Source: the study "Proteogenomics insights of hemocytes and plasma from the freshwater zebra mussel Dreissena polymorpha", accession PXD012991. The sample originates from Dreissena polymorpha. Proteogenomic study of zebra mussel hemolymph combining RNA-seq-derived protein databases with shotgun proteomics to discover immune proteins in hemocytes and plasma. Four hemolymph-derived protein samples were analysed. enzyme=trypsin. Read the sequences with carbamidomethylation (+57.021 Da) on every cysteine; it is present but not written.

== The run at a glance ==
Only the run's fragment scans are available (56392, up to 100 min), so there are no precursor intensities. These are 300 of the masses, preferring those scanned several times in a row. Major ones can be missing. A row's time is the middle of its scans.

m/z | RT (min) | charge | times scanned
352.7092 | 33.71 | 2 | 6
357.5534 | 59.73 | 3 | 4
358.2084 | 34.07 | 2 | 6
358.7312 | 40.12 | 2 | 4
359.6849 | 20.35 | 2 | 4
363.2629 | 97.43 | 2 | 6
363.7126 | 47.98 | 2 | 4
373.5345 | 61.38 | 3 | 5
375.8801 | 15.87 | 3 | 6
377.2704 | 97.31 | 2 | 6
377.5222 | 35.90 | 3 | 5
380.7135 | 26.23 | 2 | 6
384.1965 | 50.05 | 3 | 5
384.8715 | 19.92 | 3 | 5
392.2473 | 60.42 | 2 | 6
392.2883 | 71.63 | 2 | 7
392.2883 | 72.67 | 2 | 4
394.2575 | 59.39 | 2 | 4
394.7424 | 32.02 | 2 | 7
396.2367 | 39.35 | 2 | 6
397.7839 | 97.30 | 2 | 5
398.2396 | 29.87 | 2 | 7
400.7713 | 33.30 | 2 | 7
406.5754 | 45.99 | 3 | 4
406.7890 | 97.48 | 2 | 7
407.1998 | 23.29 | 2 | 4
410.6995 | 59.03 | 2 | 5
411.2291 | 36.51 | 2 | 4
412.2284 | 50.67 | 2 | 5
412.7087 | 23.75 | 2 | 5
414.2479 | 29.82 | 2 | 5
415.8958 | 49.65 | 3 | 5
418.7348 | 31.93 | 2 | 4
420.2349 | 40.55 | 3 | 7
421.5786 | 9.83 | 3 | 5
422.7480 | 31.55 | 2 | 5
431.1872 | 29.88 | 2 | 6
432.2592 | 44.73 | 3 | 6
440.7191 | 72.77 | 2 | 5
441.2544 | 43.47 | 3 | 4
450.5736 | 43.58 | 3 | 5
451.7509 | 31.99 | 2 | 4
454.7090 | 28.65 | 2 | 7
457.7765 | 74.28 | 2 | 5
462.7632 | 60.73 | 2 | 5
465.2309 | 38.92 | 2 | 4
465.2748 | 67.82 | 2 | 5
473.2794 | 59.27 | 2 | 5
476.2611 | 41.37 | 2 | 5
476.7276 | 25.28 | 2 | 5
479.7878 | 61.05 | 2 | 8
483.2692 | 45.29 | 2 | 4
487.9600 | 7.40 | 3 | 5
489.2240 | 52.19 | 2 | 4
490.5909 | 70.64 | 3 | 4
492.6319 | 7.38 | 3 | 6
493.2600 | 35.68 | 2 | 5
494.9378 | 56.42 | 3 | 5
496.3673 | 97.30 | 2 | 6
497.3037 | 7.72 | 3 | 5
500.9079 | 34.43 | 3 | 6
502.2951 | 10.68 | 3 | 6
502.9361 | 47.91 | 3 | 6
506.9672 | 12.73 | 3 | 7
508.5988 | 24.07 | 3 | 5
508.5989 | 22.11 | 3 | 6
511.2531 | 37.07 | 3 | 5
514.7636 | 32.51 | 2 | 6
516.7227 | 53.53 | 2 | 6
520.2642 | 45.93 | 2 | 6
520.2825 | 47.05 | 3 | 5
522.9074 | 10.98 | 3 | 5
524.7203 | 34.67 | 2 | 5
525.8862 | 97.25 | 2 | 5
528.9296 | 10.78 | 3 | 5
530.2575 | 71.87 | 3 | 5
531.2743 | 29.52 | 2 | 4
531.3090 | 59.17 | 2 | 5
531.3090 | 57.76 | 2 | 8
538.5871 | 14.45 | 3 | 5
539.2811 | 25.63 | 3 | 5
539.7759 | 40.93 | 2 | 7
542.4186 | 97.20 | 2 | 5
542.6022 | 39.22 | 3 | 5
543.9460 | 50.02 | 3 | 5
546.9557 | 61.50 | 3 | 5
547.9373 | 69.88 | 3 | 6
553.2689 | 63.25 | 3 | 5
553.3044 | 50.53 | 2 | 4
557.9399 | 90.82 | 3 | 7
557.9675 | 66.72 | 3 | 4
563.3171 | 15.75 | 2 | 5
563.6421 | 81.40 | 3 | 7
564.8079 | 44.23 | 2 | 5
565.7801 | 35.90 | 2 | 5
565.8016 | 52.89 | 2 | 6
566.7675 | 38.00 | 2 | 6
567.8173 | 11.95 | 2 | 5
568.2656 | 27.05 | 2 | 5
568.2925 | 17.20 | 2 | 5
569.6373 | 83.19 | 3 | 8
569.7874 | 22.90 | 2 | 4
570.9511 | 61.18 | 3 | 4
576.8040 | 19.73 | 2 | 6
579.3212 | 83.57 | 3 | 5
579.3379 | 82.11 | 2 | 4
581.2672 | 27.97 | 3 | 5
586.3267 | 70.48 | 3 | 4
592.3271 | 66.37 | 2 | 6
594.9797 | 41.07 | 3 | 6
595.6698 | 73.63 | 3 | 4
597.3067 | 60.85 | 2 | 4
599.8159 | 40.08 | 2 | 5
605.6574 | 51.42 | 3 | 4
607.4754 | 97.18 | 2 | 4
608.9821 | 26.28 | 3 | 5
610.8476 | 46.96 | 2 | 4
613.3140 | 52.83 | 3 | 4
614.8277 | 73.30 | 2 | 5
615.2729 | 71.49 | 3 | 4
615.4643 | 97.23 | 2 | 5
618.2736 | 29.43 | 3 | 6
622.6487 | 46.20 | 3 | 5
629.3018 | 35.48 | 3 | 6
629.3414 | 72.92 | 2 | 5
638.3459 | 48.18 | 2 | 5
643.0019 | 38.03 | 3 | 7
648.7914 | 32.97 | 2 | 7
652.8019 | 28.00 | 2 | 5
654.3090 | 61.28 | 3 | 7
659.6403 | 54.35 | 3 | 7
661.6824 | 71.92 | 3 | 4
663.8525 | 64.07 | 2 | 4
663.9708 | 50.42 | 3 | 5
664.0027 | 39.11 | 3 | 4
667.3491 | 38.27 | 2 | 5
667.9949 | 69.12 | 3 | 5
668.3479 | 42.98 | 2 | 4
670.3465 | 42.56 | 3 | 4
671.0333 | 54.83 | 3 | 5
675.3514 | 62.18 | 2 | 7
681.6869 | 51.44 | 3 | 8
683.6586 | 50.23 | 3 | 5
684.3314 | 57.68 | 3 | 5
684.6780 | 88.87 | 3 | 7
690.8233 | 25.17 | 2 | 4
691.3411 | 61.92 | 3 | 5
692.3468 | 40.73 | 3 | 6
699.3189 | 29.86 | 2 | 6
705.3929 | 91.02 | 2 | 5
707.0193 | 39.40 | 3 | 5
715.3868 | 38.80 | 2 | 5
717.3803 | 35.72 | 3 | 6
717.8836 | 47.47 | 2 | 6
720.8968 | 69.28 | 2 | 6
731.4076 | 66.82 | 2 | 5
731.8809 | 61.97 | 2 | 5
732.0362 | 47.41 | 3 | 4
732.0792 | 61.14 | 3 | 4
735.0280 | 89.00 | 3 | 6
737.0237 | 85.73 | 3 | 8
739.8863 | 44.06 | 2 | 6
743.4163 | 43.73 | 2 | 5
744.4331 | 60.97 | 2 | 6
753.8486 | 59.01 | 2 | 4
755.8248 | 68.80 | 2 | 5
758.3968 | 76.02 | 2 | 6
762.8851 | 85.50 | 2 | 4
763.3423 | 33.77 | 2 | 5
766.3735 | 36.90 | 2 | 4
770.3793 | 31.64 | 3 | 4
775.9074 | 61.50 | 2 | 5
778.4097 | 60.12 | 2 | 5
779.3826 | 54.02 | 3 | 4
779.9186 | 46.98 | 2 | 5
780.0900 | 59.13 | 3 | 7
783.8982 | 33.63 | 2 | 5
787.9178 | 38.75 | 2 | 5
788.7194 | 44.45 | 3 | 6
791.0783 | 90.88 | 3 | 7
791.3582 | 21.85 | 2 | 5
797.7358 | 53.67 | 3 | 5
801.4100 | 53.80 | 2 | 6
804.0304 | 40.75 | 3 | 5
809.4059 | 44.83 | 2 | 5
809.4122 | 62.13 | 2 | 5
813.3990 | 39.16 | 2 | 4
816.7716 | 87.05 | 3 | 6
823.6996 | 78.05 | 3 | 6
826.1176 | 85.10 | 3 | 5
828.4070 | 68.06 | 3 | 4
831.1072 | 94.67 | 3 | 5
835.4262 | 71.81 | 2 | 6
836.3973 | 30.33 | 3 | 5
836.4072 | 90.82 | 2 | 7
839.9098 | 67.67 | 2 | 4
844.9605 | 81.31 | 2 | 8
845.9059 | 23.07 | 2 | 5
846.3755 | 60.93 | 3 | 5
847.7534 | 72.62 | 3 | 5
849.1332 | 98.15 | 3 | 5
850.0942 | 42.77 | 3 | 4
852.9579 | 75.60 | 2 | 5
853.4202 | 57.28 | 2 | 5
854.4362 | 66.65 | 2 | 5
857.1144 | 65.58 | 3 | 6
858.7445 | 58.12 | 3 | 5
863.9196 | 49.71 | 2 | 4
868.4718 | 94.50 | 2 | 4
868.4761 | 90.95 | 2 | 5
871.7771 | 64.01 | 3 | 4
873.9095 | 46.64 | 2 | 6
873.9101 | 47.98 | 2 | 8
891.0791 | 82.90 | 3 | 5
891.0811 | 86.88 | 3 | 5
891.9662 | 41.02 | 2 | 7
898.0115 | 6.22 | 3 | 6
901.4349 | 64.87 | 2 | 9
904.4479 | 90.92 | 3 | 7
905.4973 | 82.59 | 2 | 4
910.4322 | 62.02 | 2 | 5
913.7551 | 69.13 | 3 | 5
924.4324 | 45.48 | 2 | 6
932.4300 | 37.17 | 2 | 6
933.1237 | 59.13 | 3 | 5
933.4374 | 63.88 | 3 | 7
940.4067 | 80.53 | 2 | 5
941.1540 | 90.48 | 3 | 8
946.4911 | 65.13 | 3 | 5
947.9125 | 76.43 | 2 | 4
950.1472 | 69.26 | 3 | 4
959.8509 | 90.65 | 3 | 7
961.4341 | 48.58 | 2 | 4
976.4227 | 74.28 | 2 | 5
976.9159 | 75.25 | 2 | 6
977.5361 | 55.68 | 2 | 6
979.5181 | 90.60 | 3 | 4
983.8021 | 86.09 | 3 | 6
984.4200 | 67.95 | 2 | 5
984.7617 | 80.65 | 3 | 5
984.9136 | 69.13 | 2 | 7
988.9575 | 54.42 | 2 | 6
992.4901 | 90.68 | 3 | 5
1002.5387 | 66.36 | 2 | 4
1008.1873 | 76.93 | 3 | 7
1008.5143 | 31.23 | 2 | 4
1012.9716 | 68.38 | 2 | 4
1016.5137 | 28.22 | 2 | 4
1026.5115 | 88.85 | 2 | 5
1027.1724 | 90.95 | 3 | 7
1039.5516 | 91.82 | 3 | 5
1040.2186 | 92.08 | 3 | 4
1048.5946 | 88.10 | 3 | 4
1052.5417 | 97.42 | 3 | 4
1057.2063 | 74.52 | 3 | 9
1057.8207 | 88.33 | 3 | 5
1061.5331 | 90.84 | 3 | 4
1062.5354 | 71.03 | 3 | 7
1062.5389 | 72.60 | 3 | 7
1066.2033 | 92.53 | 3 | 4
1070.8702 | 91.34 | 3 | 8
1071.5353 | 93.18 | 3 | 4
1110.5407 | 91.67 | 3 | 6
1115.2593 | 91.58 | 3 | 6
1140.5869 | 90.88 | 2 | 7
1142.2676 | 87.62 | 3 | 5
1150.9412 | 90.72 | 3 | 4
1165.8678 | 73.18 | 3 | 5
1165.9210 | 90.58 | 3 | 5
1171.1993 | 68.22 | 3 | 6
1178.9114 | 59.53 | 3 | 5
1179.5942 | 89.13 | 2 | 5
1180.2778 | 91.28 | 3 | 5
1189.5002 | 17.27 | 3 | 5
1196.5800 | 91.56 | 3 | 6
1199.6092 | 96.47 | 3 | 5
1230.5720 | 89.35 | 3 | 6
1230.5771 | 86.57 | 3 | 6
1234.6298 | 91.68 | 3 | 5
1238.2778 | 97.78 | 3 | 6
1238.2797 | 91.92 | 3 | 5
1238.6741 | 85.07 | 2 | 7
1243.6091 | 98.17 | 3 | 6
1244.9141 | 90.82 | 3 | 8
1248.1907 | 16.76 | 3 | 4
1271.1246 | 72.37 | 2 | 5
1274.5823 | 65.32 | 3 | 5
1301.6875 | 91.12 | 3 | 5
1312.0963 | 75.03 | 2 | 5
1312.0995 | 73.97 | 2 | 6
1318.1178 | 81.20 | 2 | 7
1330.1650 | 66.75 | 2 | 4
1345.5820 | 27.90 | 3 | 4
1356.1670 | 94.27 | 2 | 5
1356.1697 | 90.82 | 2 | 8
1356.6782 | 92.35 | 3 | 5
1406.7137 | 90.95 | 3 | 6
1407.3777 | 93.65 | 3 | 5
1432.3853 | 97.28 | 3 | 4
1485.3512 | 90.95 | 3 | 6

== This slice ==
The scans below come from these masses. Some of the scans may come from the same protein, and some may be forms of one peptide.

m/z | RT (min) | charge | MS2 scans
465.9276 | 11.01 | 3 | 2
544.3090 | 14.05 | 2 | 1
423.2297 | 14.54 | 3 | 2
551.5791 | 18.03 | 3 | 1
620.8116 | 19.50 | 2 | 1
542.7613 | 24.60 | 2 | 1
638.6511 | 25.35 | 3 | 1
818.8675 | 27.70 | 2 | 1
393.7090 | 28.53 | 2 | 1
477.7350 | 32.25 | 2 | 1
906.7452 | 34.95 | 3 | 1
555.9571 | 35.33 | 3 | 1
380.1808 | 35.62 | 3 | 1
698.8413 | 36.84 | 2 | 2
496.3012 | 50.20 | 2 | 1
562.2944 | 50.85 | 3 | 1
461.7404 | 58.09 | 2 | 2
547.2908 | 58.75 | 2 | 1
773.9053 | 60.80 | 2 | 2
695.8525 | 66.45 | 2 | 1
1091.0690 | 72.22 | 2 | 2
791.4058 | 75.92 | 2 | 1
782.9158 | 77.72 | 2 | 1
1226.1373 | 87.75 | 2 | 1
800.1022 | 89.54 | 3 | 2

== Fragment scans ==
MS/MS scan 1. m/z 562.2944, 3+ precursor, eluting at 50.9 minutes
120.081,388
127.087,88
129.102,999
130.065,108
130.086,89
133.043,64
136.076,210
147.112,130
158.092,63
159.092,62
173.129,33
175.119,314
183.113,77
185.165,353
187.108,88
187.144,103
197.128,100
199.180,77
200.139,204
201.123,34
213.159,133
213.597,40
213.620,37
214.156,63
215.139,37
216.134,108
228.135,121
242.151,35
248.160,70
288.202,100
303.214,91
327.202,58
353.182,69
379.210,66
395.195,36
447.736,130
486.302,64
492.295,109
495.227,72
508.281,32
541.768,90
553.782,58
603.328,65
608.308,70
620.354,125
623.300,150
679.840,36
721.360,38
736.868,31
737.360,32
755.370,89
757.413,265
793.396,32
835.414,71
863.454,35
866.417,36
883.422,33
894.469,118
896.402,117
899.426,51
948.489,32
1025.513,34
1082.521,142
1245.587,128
Peptide call: VLNLYGMHHQGIFR (secure, 99%)
From: SLIT-ROBO Rho GTPase activating protein (DPMN_005058, A0A9D4MPM5)
Fragment matches: 120.081 = Imm-F, 136.076 = Imm-Y, 158.092 = y1-NH3, 175.119 = y1, 185.165 = a2, 200.139 = int LN-CO, 213.159 = b2, 228.135 = int LN, 327.202 = b3, 379.210 = y6^2, 447.736 = y7^2, 492.295 = y4, 541.768 = y9^2, 603.328 = y5-NH3, 620.354 = y5, 623.300 = y10^2, 679.840 = y11^2, 736.868 = y12^2, 757.413 = y6, 793.396 = y13^2, 894.469 = y7, 1025.513 = y8, 1082.521 = y9, 1245.587 = y10

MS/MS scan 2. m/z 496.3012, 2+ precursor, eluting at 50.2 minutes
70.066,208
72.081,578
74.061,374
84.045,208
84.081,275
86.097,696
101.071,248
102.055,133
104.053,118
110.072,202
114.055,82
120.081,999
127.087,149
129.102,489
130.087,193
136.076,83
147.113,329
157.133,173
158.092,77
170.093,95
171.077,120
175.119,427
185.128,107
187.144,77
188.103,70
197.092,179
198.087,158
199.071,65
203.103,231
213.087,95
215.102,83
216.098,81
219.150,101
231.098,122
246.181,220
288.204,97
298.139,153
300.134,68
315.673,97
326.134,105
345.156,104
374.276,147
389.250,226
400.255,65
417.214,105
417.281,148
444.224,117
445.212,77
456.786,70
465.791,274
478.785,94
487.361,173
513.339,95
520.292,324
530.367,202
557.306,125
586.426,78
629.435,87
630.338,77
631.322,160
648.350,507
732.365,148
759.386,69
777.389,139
Peptide call: QSFVIK(+43.01)VK (probable, 90%)
From: Septin (DPMN_159526, A0A9D4IMX2)
Fragment matches: 72.081 = Imm-V, 84.045 = Imm-Q-NH3, 84.081 = Imm-K-NH3, 86.097 = Imm-L/I, 101.071 = a1, 120.081 = Imm-F, 129.102 = y1-H2O, 130.087 = y1-NH3, 147.113 = y1, 188.103 = a2, 198.087 = b2-H2O, 199.071 = b2-NH3, 216.098 = b2, 246.181 = y2, 345.156 = b3-H2O, 400.255 = y3-NH3, 417.281 = y3, 444.224 = b4-H2O, 445.212 = b4-NH3, 513.339 = y4-NH3, 530.367 = y4, 557.306 = b5-H2O, 629.435 = y5

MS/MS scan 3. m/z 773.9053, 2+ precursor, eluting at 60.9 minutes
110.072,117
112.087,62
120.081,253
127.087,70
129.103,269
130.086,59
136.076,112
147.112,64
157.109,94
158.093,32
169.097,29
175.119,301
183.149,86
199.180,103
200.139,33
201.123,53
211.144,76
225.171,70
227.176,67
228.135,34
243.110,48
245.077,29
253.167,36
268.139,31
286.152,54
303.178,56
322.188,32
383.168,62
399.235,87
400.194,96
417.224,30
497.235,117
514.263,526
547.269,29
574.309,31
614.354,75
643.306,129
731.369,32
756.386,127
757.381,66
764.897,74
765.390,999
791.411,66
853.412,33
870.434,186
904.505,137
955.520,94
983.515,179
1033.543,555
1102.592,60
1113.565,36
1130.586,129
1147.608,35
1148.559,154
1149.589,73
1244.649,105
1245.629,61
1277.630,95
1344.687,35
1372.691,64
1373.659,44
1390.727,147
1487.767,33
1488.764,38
Peptide call: RLEDEINLFNQR (secure, 99%)
From: Septin (DPMN_159526, A0A9D4IMX2)
Fragment matches: 112.087 = Imm-R-NH3, 120.081 = Imm-F, 157.109 = y1-H2O, 158.093 = y1-NH3, 175.119 = y1, 200.139 = int IN-CO, 228.135 = int IN, 243.110 = int NQ, 245.077 = int ED, 253.167 = b2-NH3, 286.152 = y2-NH3, 303.178 = y2, 399.235 = b3, 400.194 = y3-NH3, 417.224 = y3, 497.235 = b4-NH3, 514.263 = b4, 547.269 = y4-NH3, 643.306 = b5, 756.386 = b6, 764.897 = precursor-H2O^2, 765.390 = precursor-NH3^2, 791.411 = y6, 853.412 = b7-NH3, 870.434 = b7, 904.505 = y7, 955.520 = a8, 983.515 = b8, 1033.543 = y8, 1102.592 = a9, 1113.565 = b9-NH3, 1130.586 = b9, 1148.559 = y9, 1277.630 = y10, 1344.687 = a11, 1372.691 = b11, 1373.659 = y11-NH3

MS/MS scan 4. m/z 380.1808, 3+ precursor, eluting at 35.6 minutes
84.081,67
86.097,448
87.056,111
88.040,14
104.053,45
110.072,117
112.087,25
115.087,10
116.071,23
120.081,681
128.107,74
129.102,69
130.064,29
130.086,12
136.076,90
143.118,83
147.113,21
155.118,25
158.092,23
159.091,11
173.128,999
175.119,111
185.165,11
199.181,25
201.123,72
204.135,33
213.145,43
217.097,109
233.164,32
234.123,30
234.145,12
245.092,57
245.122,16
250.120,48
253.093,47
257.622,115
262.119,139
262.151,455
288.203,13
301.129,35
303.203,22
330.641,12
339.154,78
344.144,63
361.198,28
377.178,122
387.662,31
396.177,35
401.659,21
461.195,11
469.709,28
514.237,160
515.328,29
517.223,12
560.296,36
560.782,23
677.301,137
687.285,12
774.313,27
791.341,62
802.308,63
Peptide call: SLFNYHDSR (secure, 99%)
From: Septin (DPMN_159526, A0A9D4IMX2)
Fragment matches: 86.097 = Imm-L/I, 87.056 = Imm-N, 88.040 = Imm-D, 110.072 = Imm-H, 112.087 = Imm-R-NH3, 120.081 = Imm-F, 136.076 = Imm-Y, 158.092 = y1-NH3, 173.128 = a2, 175.119 = y1, 201.123 = b2, 234.123 = int FN-CO, 245.122 = y2-NH3, 253.093 = int HD, 257.622 = y4^2, 262.119 = int FN, 262.151 = y2, 301.129 = int YH, 330.641 = y5-NH3^2, 339.154 = y5^2, 377.178 = y3, 387.662 = y6-NH3^2, 396.177 = y6^2, 461.195 = y7-NH3^2, 469.709 = y7^2, 514.237 = y4, 677.301 = y5, 774.313 = y6-NH3, 791.341 = y6

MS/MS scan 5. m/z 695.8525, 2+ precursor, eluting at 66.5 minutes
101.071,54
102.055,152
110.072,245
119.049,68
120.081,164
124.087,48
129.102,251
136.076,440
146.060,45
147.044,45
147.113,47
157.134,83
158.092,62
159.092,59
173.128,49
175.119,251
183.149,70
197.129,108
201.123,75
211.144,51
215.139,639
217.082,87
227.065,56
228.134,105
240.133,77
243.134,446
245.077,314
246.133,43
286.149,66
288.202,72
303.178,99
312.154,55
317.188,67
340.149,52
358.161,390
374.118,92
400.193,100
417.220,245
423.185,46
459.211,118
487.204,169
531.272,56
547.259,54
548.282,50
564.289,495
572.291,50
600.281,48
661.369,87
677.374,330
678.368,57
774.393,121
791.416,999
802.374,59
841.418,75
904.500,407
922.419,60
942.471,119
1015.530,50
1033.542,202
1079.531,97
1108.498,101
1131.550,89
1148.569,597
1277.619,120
Relative to scan 3, this peptide measures about 156.11 Da lighter. Recurring here: that scan's y1, y2, y3, y6, y7, y8, y9 and y10. Moved by the same mass: that scan's b3 to 243.134 (b2 here), b4 to 358.161 (b3 here), b5 to 487.204 (b4 here).
Peptide call: LEDEINLFNQR (secure, 99%)
From: Septin (DPMN_159526, A0A9D4IMX2)
Fragment matches: 101.071 = Imm-Q, 102.055 = Imm-E, 120.081 = Imm-F, 158.092 = y1-NH3, 175.119 = y1, 215.139 = a2, 217.082 = int ED-CO, 227.065 = int ED-H2O, 228.134 = int IN, 243.134 = b2, 245.077 = int ED, 286.149 = y2-NH3, 303.178 = y2, 340.149 = b3-H2O, 358.161 = b3, 374.118 = int EDE, 400.193 = y3-NH3, 417.220 = y3, 459.211 = a4, 487.204 = b4, 547.259 = y4-NH3, 564.289 = y4, 677.374 = y5, 774.393 = y6-NH3, 791.416 = y6, 904.500 = y7, 1015.530 = y8-H2O, 1033.542 = y8, 1131.550 = y9-NH3, 1148.569 = y9, 1277.619 = y10

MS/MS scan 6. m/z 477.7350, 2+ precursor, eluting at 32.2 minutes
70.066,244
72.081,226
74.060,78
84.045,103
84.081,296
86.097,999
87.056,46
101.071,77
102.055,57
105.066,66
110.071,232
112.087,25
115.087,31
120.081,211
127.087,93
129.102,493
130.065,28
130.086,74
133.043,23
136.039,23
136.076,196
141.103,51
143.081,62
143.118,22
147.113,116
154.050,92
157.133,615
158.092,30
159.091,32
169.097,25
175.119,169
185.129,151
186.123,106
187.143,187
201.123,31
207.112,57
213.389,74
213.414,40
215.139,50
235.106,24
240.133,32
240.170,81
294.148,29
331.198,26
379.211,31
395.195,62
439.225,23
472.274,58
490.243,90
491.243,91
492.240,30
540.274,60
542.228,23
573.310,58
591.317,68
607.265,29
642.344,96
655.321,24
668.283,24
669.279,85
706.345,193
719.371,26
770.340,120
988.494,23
Peptide call: ALDLM(+15.99)TM(+15.99)K (secure, 99%)
From: Septin (DPMN_159526, A0A9D4IMX2)
Fragment matches: 74.060 = Imm-T, 84.081 = Imm-K-NH3, 86.097 = Imm-L/I, 129.102 = y1-H2O, 130.086 = y1-NH3, 147.113 = y1, 157.133 = a2, 185.129 = b2, 294.148 = y2, 331.198 = y3-CH4SO, 395.195 = y3, 542.228 = y4, 591.317 = y5-CH4SO, 655.321 = y5, 706.345 = y6-CH4SO, 770.340 = y6

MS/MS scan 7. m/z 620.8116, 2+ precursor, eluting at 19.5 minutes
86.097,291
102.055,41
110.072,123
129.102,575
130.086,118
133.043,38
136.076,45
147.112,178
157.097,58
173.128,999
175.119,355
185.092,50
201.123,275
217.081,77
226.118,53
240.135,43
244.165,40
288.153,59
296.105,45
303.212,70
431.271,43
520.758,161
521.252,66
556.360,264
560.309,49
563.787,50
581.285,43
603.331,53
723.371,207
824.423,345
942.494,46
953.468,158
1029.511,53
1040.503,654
Peptide call: SLSETYEQKR (secure, 99%)
From: Septin (DPMN_159526, A0A9D4IMX2)
Fragment matches: 86.097 = Imm-L/I, 102.055 = Imm-E, 136.076 = Imm-Y, 173.128 = a2, 175.119 = y1, 201.123 = b2, 217.081 = int SE, 288.153 = b3, 303.212 = y2, 431.271 = y3, 520.758 = y8^2, 560.309 = y4, 723.371 = y5, 824.423 = y6, 953.468 = y7, 1040.503 = y8

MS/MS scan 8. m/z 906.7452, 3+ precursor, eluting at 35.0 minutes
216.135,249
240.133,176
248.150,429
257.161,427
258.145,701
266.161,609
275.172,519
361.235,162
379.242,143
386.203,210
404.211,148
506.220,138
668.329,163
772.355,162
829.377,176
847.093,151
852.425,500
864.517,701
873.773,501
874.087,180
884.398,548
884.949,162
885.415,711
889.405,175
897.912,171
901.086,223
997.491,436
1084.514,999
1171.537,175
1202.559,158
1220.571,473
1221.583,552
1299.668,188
Peptide call: HKLENM(+15.99)GFSDDESKSLSETYEQK (probable, 90%)
From: Septin (DPMN_159526, A0A9D4IMX2)
Fragment matches: 216.135 = int SK, 248.150 = b2-H2O, 257.161 = y2-H2O, 258.145 = y2-NH3, 266.161 = b2, 275.172 = y2, 361.235 = b3-H2O, 379.242 = b3, 386.203 = y3-H2O, 404.211 = y3, 668.329 = y5, 772.355 = y13^2, 884.398 = y7, 885.415 = precursor-CH4SO^3, 901.086 = precursor-NH3^3, 997.491 = y8, 1084.514 = y9, 1299.668 = y11

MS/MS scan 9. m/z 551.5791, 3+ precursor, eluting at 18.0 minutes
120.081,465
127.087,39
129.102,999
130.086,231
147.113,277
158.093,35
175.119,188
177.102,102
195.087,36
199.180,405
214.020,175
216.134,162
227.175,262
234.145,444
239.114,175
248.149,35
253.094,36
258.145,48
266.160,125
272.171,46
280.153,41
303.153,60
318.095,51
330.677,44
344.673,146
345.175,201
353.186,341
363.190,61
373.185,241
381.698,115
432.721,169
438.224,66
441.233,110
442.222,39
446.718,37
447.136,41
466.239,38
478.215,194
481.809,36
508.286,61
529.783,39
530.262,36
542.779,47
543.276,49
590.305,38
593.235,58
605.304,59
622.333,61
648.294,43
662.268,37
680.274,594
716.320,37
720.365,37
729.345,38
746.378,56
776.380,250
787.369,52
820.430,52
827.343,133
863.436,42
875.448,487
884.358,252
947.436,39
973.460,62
Peptide call: HKLENM(+15.99)GFSDDESK (secure, 99%)
From: Septin (DPMN_159526, A0A9D4IMX2)
Fragment matches: 120.081 = Imm-F, 129.102 = y1-H2O, 130.086 = y1-NH3, 147.113 = y1, 216.134 = y2-H2O, 234.145 = y2, 248.149 = b2-H2O, 266.160 = b2, 303.153 = b5-NH3^2, 318.095 = int SDD, 345.175 = y3-H2O, 363.190 = y3, 447.136 = int SDDE, 478.215 = y4, 508.286 = b4, 593.235 = y5, 605.304 = b5-NH3, 622.333 = b5, 662.268 = y6-H2O, 680.274 = y6, 827.343 = y7, 884.358 = y8, 973.460 = b8

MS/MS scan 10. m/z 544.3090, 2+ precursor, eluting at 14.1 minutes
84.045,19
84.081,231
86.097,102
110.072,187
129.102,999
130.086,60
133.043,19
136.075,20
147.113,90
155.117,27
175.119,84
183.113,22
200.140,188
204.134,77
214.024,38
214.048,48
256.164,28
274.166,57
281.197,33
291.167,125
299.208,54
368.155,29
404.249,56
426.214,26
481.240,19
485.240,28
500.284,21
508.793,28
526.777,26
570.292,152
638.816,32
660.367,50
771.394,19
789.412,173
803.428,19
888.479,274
Peptide call: AKVEQQLSGK (secure, 99%)
From: SLIT-ROBO Rho GTPase activating protein (DPMN_005058, A0A9D4MPM5)
Fragment matches: 84.045 = Imm-E-H2O, 84.081 = Imm-K-NH3, 86.097 = Imm-L/I, 129.102 = y1-H2O, 130.086 = y1-NH3, 147.113 = y1, 183.113 = b2-NH3, 200.140 = b2, 204.134 = y2, 281.197 = b3-H2O, 291.167 = y3, 299.208 = b3, 404.249 = y4, 508.793 = y9^2, 660.367 = y6, 771.394 = y7-H2O, 789.412 = y7, 888.479 = y8

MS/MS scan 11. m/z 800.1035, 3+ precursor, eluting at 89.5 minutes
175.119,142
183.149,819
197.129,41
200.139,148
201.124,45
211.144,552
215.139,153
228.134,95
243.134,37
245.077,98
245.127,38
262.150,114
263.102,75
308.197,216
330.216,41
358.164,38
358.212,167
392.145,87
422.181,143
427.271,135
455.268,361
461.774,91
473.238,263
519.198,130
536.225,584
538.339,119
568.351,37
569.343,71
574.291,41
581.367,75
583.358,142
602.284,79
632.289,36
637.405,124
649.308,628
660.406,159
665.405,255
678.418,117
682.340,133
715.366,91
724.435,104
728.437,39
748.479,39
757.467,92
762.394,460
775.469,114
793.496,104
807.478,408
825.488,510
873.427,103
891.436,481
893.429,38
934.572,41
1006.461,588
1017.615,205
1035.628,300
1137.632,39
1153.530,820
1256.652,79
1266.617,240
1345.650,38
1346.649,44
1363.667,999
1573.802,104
Peptide call: ELKPPLFPLPLFDELINCSR (secure, 99%)
From: SLIT-ROBO Rho GTPase activating protein (DPMN_005058, A0A9D4MPM5)
Fragment matches: 175.119 = y1, 183.149 = int PL-CO, 200.139 = int IN-CO, 211.144 = int PL, 215.139 = a2, 228.134 = int IN, 243.134 = b2, 245.077 = int DE, 245.127 = y2-NH3, 262.150 = y2, 263.102 = int FD, 308.197 = int PPL, 358.164 = int DEL, 358.212 = int PLF, 392.145 = int FDE, 422.181 = y3, 455.268 = int PPLF, 461.774 = b8^2, 473.238 = int PLFD, 519.198 = y4-NH3, 536.225 = y4, 568.351 = int PLFPL, 602.284 = int PLFDE, 632.289 = y5-NH3, 649.308 = y5, 660.406 = b6-H2O, 665.405 = int PPLFPL, 678.418 = b6, 682.340 = y11^2, 715.366 = int PLFDEL, 762.394 = y6, 807.478 = b7-H2O, 825.488 = b7, 873.427 = y7-H2O, 891.436 = y7, 1006.461 = y8, 1017.615 = b9-H2O, 1035.628 = b9, 1153.530 = y9, 1266.617 = y10, 1345.650 = y11-H2O, 1346.649 = y11-NH3, 1363.667 = y11, 1573.802 = y13

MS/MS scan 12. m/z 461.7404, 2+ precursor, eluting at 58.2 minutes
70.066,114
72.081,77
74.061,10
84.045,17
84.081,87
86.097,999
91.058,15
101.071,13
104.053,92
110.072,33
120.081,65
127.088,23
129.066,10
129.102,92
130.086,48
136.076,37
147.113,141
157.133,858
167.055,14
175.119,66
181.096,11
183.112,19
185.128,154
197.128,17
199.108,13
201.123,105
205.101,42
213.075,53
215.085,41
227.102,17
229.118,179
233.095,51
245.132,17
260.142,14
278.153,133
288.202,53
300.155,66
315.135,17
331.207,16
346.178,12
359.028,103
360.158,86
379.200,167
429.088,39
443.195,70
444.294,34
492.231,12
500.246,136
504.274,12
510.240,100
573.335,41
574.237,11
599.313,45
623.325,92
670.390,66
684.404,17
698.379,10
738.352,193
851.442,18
Against scan 6, this peptide measures about 31.99 Da lighter. The peaks in common include that scan's b2 and y1. Moved by the same mass: that scan's y4 to 510.240, y5 to 623.325, y6 to 738.352.
Peptide call: ALDLMTMK (secure, 99%)
From: Septin (DPMN_159526, A0A9D4IMX2)
Fragment matches: 74.061 = Imm-T, 84.081 = Imm-K-NH3, 86.097 = Imm-L/I, 104.053 = Imm-M, 129.102 = y1-H2O, 130.086 = y1-NH3, 147.113 = y1, 157.133 = a2, 185.128 = b2, 201.123 = int LD-CO, 205.101 = int MT-CO, 215.085 = int MT-H2O, 229.118 = int LD, 233.095 = int MT, 245.132 = int LM, 260.142 = y2-H2O, 278.153 = y2, 300.155 = b3, 346.178 = int LMT, 360.158 = int DLM, 379.200 = y3, 492.231 = y4-H2O, 510.240 = y4, 623.325 = y5, 738.352 = y6, 851.442 = y7

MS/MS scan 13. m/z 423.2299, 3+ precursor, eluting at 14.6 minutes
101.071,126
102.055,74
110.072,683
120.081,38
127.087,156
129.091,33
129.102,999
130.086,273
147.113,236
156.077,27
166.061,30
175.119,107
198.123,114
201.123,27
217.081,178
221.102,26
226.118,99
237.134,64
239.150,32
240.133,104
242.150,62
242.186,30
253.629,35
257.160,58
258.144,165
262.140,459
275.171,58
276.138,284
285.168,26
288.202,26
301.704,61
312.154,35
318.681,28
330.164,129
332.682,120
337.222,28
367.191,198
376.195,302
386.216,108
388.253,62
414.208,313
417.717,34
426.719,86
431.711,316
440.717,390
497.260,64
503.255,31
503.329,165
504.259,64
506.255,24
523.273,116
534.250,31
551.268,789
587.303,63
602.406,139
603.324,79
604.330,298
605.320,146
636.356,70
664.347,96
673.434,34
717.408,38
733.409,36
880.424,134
Peptide call: RQEHISELQK (secure, 99%)
From: Septin (DPMN_159526, A0A9D4IMX2)
Fragment matches: 101.071 = Imm-Q, 102.055 = Imm-E, 110.072 = Imm-H, 129.102 = y1-H2O, 130.086 = y1-NH3, 147.113 = y1, 201.123 = int IS, 217.081 = int SE, 242.150 = int LQ, 257.160 = y2-H2O, 258.144 = y2-NH3, 275.171 = y2, 276.138 = b4^2, 285.168 = b2, 312.154 = int ISE-H2O, 330.164 = int ISE, 332.682 = b5^2, 367.191 = b6-H2O^2, 376.195 = b6^2, 386.216 = a3, 388.253 = y3, 414.208 = b3, 431.711 = b7-H2O^2, 440.717 = b7^2, 497.260 = b8^2, 523.273 = a4, 534.250 = b4-NH3, 551.268 = b4, 587.303 = y5-NH3, 604.330 = y5, 636.356 = a5, 664.347 = b5, 717.408 = y6, 880.424 = b7

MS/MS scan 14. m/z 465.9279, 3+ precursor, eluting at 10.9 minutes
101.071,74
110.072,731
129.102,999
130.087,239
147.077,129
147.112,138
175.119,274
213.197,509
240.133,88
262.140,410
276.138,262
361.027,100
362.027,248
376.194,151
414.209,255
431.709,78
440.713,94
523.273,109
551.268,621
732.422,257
Compared with scan 13, the neutral mass is about 128.09 Da heavier. Shared peaks include that scan's b3, b4, b4^2, b6^2, b7^2 and y1. Shifted by that mass: that scan's y5 to 732.422 (y6 here).
Peptide call: RQEHISELQKK (secure, 99%)
From: Septin (DPMN_159526, A0A9D4IMX2)
Fragment matches: 101.071 = Imm-Q, 110.072 = Imm-H, 129.102 = y1-H2O, 130.087 = y1-NH3, 147.112 = y1, 276.138 = b4^2, 376.194 = b6^2, 414.209 = b3, 431.709 = b7-H2O^2, 440.713 = b7^2, 523.273 = a4, 551.268 = b4, 732.422 = y6

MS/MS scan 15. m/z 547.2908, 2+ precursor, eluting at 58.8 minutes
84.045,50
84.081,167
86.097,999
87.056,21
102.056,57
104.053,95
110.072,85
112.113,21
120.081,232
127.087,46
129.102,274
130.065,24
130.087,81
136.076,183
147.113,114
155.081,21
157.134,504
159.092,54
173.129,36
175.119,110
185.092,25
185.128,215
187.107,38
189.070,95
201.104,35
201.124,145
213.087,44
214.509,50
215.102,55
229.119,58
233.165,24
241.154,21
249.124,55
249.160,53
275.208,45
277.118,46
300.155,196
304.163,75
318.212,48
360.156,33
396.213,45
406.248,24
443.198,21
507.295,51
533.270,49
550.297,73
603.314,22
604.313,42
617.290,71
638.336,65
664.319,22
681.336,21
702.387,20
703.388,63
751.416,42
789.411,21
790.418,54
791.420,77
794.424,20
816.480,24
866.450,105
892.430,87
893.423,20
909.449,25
Against scan 12, the neutral mass is about 171.10 Da heavier. The peaks in common include scan 12's b2, b3 and y1. Shifted by that mass: scan 12's y3 to 550.297 (y4 here), y4 to 681.336 (y5 here), y5 to 794.424 (y6 here), y6 to 909.449 (y7 here).
Peptide call: ALDLMTMK(+43.01)K (favoured, 70%)
From: Septin (DPMN_159526, A0A9D4IMX2), if the peptide is right
Fragment matches: 84.081 = Imm-K-NH3, 86.097 = Imm-L/I, 104.053 = Imm-M, 129.102 = y1-H2O, 130.087 = y1-NH3, 147.113 = y1, 157.134 = a2, 185.128 = b2, 201.124 = int LD-CO, 229.119 = int LD, 300.155 = b3, 318.212 = y2, 360.156 = int DLM, 533.270 = y4-NH3, 550.297 = y4, 664.319 = y5-NH3, 681.336 = y5, 794.424 = y6, 892.430 = y7-NH3, 909.449 = y7

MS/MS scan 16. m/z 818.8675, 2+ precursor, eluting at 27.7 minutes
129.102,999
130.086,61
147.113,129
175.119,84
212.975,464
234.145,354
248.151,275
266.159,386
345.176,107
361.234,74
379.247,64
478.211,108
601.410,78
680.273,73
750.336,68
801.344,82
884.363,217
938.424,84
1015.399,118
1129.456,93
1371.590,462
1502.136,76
Compared with scan 9, this peptide measures about 16.00 Da lighter. Recurring here: scan 9's b2, y1, y2, y4, y6 and y8.
Peptide call: HKLENMGFSDDESK (secure, 99%)
From: Septin (DPMN_159526, A0A9D4IMX2)
Fragment matches: 129.102 = y1-H2O, 130.086 = y1-NH3, 147.113 = y1, 234.145 = y2, 248.151 = b2-H2O, 266.159 = b2, 345.176 = y3-H2O, 361.234 = b3-H2O, 379.247 = b3, 478.211 = y4, 680.273 = y6, 750.336 = y13^2, 884.363 = y8, 1015.399 = y9, 1129.456 = y10, 1371.590 = y12

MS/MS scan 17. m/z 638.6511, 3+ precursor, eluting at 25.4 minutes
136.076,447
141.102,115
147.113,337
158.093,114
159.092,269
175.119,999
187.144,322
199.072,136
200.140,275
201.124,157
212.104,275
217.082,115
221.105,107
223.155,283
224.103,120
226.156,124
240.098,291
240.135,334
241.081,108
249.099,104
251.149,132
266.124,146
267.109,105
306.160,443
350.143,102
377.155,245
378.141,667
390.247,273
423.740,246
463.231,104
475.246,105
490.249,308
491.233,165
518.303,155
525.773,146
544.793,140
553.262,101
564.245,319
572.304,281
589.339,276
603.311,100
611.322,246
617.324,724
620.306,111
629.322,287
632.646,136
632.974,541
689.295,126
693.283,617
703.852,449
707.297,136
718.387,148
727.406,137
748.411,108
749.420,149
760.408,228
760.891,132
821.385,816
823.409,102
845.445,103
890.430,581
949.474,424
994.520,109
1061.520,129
Peptide call: QEHISELQKKEEEMR (secure, 99%)
From: Septin (DPMN_159526, A0A9D4IMX2)
Fragment matches: 158.093 = y1-NH3, 175.119 = y1, 199.072 = int SE-H2O, 201.124 = int IS, 217.082 = int SE, 223.155 = int HI-CO, 240.098 = b2-H2O, 241.081 = b2-NH3, 249.099 = int EH-H2O, 251.149 = int HI, 267.109 = int EH, 306.160 = y2, 377.155 = b3-H2O, 378.141 = b3-NH3, 475.246 = y7^2, 490.249 = b4-H2O, 491.233 = b4-NH3, 564.245 = y4, 611.322 = b10^2, 632.646 = precursor-H2O^3, 632.974 = precursor-NH3^3, 693.283 = y5, 703.852 = y11^2, 707.297 = b6-NH3, 760.408 = y12^2, 821.385 = y6, 949.474 = y7

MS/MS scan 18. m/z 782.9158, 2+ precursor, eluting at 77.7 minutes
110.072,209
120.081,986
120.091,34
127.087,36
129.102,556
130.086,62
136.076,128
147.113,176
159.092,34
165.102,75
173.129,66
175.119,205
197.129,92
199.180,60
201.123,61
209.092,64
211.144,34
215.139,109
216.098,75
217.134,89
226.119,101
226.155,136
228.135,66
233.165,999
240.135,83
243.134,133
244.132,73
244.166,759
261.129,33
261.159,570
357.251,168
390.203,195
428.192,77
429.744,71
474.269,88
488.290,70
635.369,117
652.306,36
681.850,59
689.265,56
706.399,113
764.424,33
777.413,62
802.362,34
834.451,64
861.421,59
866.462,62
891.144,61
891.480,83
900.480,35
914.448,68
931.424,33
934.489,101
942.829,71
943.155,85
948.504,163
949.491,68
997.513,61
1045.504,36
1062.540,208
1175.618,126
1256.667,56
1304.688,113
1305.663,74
Peptide call: FLELNNQAFMLPK (secure, 99%)
From: SLIT-ROBO Rho GTPase activating protein (DPMN_005058, A0A9D4MPM5)
Fragment matches: 120.081 = Imm-F, 129.102 = y1-H2O, 130.086 = y1-NH3, 147.113 = y1, 211.144 = int LP, 215.139 = int LE-CO, 226.155 = y2-H2O, 228.135 = int LN, 233.165 = a2, 243.134 = int LE, 244.166 = y2, 261.159 = b2, 357.251 = y3, 390.203 = b3, 428.192 = int NNQA, 488.290 = y4, 635.369 = y5, 706.399 = y6, 834.451 = y7, 948.504 = y8, 1045.504 = y9-NH3, 1062.540 = y9, 1175.618 = y10, 1304.688 = y11

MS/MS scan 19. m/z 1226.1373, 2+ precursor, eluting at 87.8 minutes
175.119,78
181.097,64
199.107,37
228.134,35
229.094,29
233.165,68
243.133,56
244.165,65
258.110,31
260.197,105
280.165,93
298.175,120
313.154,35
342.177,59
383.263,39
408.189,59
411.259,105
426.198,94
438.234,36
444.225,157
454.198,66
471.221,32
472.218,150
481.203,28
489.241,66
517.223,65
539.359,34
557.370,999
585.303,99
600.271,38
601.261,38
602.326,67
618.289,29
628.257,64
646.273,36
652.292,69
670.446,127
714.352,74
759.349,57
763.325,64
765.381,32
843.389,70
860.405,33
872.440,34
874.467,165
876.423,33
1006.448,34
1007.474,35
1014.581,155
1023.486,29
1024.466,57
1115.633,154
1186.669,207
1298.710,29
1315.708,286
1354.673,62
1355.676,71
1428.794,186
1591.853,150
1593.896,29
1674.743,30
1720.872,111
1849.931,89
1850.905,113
Peptide call: LFGGNLEEYIEATSQEIPTVIK (secure, 99%)
From: SLIT-ROBO Rho GTPase activating protein (DPMN_005058, A0A9D4MPM5)
Fragment matches: 181.097 = int PT-H2O, 199.107 = int PT, 228.134 = int NL, 229.094 = int GGN, 233.165 = a2, 243.133 = int LE, 258.110 = int QE, 260.197 = y2, 280.165 = int PTV-H2O, 298.175 = int PTV, 342.177 = int GGNL, 411.259 = int IPTV, 472.218 = b5-NH3, 489.241 = b5, 539.359 = y5-H2O, 557.370 = y5, 585.303 = b6-NH3, 602.326 = b6, 670.446 = y6, 714.352 = b7-NH3, 843.389 = b8-NH3, 860.405 = b8, 1006.448 = b9-NH3, 1014.581 = y9, 1023.486 = b9, 1115.633 = y10, 1186.669 = y11, 1315.708 = y12, 1428.794 = y13, 1591.853 = y14, 1720.872 = y15, 1849.931 = y16

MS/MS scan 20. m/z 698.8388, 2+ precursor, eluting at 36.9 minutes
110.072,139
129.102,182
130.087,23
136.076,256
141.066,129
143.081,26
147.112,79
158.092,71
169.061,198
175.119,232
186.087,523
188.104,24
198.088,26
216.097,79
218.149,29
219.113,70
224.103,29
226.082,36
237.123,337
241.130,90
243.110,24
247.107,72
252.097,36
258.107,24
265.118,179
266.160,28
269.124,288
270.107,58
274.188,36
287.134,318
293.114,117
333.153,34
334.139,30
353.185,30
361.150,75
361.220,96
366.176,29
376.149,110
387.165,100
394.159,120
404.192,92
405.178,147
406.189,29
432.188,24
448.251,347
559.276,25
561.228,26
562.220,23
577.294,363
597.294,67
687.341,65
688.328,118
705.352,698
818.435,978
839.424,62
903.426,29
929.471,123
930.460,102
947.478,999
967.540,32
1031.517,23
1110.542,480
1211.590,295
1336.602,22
Peptide call: ANTYELQESSVR (secure, 99%)
From: Septin (DPMN_159526, A0A9D4IMX2)
Fragment matches: 136.076 = Imm-Y, 158.092 = a2, 169.061 = b2-NH3, 175.119 = y1, 186.087 = b2, 188.104 = int NT-CO, 198.088 = int NT-H2O, 216.097 = int NT, 237.123 = int TY-CO, 247.107 = int TY-H2O, 258.107 = int QE, 265.118 = int TY, 269.124 = b3-H2O, 270.107 = b3-NH3, 274.188 = y2, 287.134 = b3, 293.114 = int YE, 361.220 = y3, 376.149 = int TYE-H2O, 394.159 = int TYE, 432.188 = b4-H2O, 448.251 = y4, 561.228 = b5-H2O, 562.220 = b5-NH3, 577.294 = y5, 597.294 = y10-H2O^2, 687.341 = y6-H2O, 688.328 = y6-NH3, 705.352 = y6, 818.435 = y7, 929.471 = y8-H2O, 930.460 = y8-NH3, 947.478 = y8, 1110.542 = y9, 1211.590 = y10

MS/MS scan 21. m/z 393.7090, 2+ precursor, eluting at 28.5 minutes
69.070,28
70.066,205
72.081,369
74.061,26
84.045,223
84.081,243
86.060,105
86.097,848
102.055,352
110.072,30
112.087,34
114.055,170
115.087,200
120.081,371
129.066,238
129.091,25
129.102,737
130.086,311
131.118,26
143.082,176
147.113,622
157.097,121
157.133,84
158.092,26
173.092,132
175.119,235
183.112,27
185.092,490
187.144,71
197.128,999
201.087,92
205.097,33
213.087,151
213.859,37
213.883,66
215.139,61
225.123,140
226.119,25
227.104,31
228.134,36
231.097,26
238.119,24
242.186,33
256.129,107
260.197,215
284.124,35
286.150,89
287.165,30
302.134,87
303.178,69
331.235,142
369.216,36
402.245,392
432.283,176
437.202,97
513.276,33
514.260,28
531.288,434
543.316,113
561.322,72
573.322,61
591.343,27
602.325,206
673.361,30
Peptide call: (+42.01)-AAAEVQR (secure, 99%)
From: Septin (DPMN_159526, A0A9D4IMX2)
Fragment matches: 72.081 = Imm-V, 84.045 = Imm-E-H2O, 86.060 = a1, 102.055 = Imm-E, 112.087 = Imm-R-NH3, 114.055 = b1, 157.097 = a2, 158.092 = y1-NH3, 175.119 = y1, 185.092 = b2, 228.134 = a3, 238.119 = b3-H2O, 256.129 = b3, 286.150 = y2-NH3, 303.178 = y2, 402.245 = y3, 513.276 = y4-H2O, 514.260 = y4-NH3, 531.288 = y4, 602.325 = y5, 673.361 = y6

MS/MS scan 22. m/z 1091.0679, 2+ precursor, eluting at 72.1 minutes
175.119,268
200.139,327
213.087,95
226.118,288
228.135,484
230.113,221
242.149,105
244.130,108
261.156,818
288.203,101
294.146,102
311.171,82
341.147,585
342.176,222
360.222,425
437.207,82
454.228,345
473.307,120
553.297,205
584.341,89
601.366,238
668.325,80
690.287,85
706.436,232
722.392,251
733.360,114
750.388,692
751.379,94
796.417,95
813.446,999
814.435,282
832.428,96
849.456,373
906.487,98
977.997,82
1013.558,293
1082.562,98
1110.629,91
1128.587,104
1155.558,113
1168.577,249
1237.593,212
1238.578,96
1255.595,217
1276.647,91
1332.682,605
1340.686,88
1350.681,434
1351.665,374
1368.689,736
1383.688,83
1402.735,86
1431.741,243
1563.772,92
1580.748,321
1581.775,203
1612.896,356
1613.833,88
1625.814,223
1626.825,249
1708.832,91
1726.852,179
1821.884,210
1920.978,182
Peptide call: NLNLTGHVGFDSLPDQLVNK (secure, 99%)
From: Septin (DPMN_159526, A0A9D4IMX2)
Fragment matches: 200.139 = a2, 213.087 = int PD, 228.135 = b2, 242.149 = int QL, 244.130 = y2-NH3, 261.156 = y2, 341.147 = int PDQ, 342.176 = b3, 360.222 = y3, 454.228 = int LPDQ, 473.307 = y4, 553.297 = int PDQLV, 584.341 = y5-NH3, 601.366 = y5, 722.392 = a7, 733.360 = b7-NH3, 750.388 = b7, 796.417 = y7-NH3, 813.446 = y7, 832.428 = b8-NH3, 849.456 = b8, 906.487 = b9, 1013.558 = y9, 1082.562 = precursor-NH3^2, 1128.587 = y10, 1168.577 = b11, 1237.593 = b12-H2O, 1238.578 = b12-NH3, 1255.595 = b12, 1332.682 = y12, 1340.686 = a13, 1350.681 = b13-H2O, 1351.665 = b13-NH3, 1368.689 = b13, 1431.741 = y13, 1580.748 = b15, 1625.814 = y15, 1626.825 = y15+i, 1708.832 = b16, 1726.852 = y16, 1821.884 = b17, 1920.978 = b18

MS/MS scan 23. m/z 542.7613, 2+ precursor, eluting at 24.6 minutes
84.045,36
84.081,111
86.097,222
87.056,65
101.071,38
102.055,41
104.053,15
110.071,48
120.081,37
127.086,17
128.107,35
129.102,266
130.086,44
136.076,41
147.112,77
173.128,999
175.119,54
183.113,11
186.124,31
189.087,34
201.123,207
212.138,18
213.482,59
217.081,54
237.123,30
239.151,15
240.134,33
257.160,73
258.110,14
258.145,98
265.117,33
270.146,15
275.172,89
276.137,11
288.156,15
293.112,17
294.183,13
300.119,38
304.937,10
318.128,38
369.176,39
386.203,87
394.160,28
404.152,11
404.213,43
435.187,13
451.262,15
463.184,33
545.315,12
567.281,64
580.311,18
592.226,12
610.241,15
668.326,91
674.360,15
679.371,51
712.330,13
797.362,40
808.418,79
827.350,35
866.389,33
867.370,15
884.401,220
Compared with scan 7, this peptide measures about 156.10 Da lighter. Shared peaks include scan 7's b2 and b3. Shifted by that mass: scan 7's y2 to 147.112 (y1 here), y3 to 275.172 (y2 here), y4 to 404.213 (y3 here), y5 to 567.281 (y4 here), y6 to 668.326 (y5 here).
Peptide call: SLSETYEQK (secure, 99%)
From: Septin (DPMN_159526, A0A9D4IMX2)
Fragment matches: 84.045 = Imm-E-H2O, 84.081 = Imm-K-NH3, 86.097 = Imm-L/I, 101.071 = Imm-Q, 102.055 = Imm-E, 129.102 = y1-H2O, 130.086 = y1-NH3, 136.076 = Imm-Y, 147.112 = y1, 173.128 = a2, 183.113 = b2-H2O, 189.087 = int SE-CO, 201.123 = b2, 217.081 = int SE, 237.123 = int TY-CO, 257.160 = y2-H2O, 258.110 = int EQ, 258.145 = y2-NH3, 265.117 = int TY, 270.146 = b3-H2O, 275.172 = y2, 288.156 = b3, 293.112 = int YE, 300.119 = int SET-H2O, 318.128 = int SET, 386.203 = y3-H2O, 394.160 = int ETY, 404.213 = y3, 567.281 = y4, 668.326 = y5, 797.362 = y6, 866.389 = y7-H2O, 867.370 = y7-NH3, 884.401 = y7

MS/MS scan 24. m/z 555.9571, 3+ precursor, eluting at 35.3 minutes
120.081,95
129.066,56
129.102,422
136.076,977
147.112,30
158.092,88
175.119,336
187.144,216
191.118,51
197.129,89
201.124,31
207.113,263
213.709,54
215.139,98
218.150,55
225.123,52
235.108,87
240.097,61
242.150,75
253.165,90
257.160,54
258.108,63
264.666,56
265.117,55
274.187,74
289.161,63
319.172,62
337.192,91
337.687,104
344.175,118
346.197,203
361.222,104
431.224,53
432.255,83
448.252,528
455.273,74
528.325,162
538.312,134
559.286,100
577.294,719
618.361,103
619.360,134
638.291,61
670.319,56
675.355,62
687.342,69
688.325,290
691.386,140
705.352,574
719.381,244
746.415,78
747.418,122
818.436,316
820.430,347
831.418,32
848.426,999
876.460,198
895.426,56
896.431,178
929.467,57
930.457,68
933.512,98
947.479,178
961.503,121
Against scan 20, the neutral mass is about 269.19 Da heavier. Shared peaks include scan 20's y1, y2, y3, y4, y5, y6, y7 and y8. Shifted by that mass: scan 20's b2 to 455.273 (b4 here).
Peptide call: LRANTYELQESSVR (secure, 99%)
From: Septin (DPMN_159526, A0A9D4IMX2)
Fragment matches: 136.076 = Imm-Y, 158.092 = y1-NH3, 175.119 = y1, 240.097 = int QE-H2O, 242.150 = int LQ, 253.165 = b2-NH3, 257.160 = y2-NH3, 258.108 = int QE, 265.117 = int TY, 274.187 = y2, 344.175 = y6-H2O^2, 361.222 = y3, 431.224 = y4-NH3, 448.252 = y4, 455.273 = b4, 538.312 = b5-H2O, 559.286 = y5-H2O, 577.294 = y5, 687.342 = y6-H2O, 688.325 = y6-NH3, 691.386 = a6, 705.352 = y6, 719.381 = b6, 818.436 = y7, 820.430 = a7, 848.426 = b7, 929.467 = y8-H2O, 930.457 = y8-NH3, 933.512 = a8, 947.479 = y8, 961.503 = b8

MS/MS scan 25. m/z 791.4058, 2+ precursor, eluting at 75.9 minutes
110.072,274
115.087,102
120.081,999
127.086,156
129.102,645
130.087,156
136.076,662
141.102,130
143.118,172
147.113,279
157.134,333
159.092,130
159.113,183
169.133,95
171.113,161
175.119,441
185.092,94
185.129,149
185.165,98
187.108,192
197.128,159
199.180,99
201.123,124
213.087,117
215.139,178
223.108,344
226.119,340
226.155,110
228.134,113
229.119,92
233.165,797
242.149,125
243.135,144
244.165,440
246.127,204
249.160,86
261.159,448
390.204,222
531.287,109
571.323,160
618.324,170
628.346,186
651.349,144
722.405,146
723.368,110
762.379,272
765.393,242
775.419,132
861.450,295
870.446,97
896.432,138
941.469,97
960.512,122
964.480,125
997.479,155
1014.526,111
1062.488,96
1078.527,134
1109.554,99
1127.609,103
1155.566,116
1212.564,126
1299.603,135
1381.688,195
Against scan 18, this peptide measures about 16.98 Da heavier. The peaks in common include scan 18's b2, b3, y1 and y2.
Peptide call: FLELN(+0.98)NQAFM(+15.99)LPK (favoured, 80%); alternatively FLELNNQAFM(+15.99)LPK via the M+1 peak (outside chance, 10%)
From: SLIT-ROBO Rho GTPase activating protein (DPMN_005058, A0A9D4MPM5)
Fragment matches (top candidate): 120.081 = Imm-F, 129.102 = y1-H2O, 130.087 = y1-NH3, 147.113 = y1, 226.155 = y2-H2O, 233.165 = a2, 244.165 = y2, 261.159 = b2, 390.204 = b3, 618.324 = b5, 651.349 = y5, 964.480 = y8, 1062.488 = y9-NH3, 1078.527 = b9

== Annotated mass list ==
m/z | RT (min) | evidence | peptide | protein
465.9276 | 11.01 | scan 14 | RQEHISELQKK | Septin (A0A9D4IMX2)
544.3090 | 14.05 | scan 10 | AKVEQQLSGK | SLIT-ROBO Rho GTPase activating protein (A0A9D4MPM5)
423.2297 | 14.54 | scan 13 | RQEHISELQK | Septin (A0A9D4IMX2)
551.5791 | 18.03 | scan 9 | HKLENM(+15.99)GFSDDESK | Septin (A0A9D4IMX2)
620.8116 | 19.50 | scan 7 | SLSETYEQKR | Septin (A0A9D4IMX2)
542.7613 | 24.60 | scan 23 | SLSETYEQK | Septin (A0A9D4IMX2)
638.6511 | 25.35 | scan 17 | QEHISELQKKEEEMR | Septin (A0A9D4IMX2)
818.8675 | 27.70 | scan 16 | HKLENMGFSDDESK | Septin (A0A9D4IMX2)
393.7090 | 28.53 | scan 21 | (+42.01)-AAAEVQR | Septin (A0A9D4IMX2)
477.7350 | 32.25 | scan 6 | ALDLM(+15.99)TM(+15.99)K | Septin (A0A9D4IMX2)
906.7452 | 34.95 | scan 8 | HKLENM(+15.99)GFSDDESKSLSETYEQK | Septin (A0A9D4IMX2)
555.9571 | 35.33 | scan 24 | LRANTYELQESSVR | Septin (A0A9D4IMX2)
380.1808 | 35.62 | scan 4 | SLFNYHDSR | Septin (A0A9D4IMX2)
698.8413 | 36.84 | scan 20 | ANTYELQESSVR | Septin (A0A9D4IMX2)
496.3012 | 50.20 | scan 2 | QSFVIK(+43.01)VK | Septin (A0A9D4IMX2)
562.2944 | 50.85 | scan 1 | VLNLYGMHHQGIFR | SLIT-ROBO Rho GTPase activating protein (A0A9D4MPM5)
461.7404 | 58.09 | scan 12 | ALDLMTMK | Septin (A0A9D4IMX2)
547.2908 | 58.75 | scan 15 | ALDLMTMK(+43.01)K (uncertain) | Septin (A0A9D4IMX2), if the peptide is right
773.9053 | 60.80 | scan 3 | RLEDEINLFNQR | Septin (A0A9D4IMX2)
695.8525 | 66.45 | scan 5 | LEDEINLFNQR | Septin (A0A9D4IMX2)
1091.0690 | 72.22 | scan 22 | NLNLTGHVGFDSLPDQLVNK | Septin (A0A9D4IMX2)
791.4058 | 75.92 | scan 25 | FLELN(+0.98)NQAFM(+15.99)LPK (uncertain) | SLIT-ROBO Rho GTPase activating protein (A0A9D4MPM5)
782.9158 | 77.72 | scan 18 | FLELNNQAFMLPK | SLIT-ROBO Rho GTPase activating protein (A0A9D4MPM5)
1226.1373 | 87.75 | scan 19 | LFGGNLEEYIEATSQEIPTVIK | SLIT-ROBO Rho GTPase activating protein (A0A9D4MPM5)
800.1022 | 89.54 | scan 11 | ELKPPLFPLPLFDELINCSR | SLIT-ROBO Rho GTPase activating protein (A0A9D4MPM5)

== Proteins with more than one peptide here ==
- Scans 1, 10, 11, 18, 19 and 25: 5 peptides of SLIT-ROBO Rho GTPase activating protein (DPMN_005058, A0A9D4MPM5). These scans cover residues 175-184, 295-307, 492-513, 518-531 and 576-595 of its 629 residues.
- Scans 2, 3, 4, 5, 6, 7, 8, 9, 12, 13, 14, 16, 17, 20, 21, 22, 23 and 24: 16 peptides of Septin (DPMN_159526, A0A9D4IMX2). These scans cover residues 2-8, 38-57, 103-116, 161-169, 186-193, 323-369 and 406-417 of its 433 residues. Scan 15 may belong here too.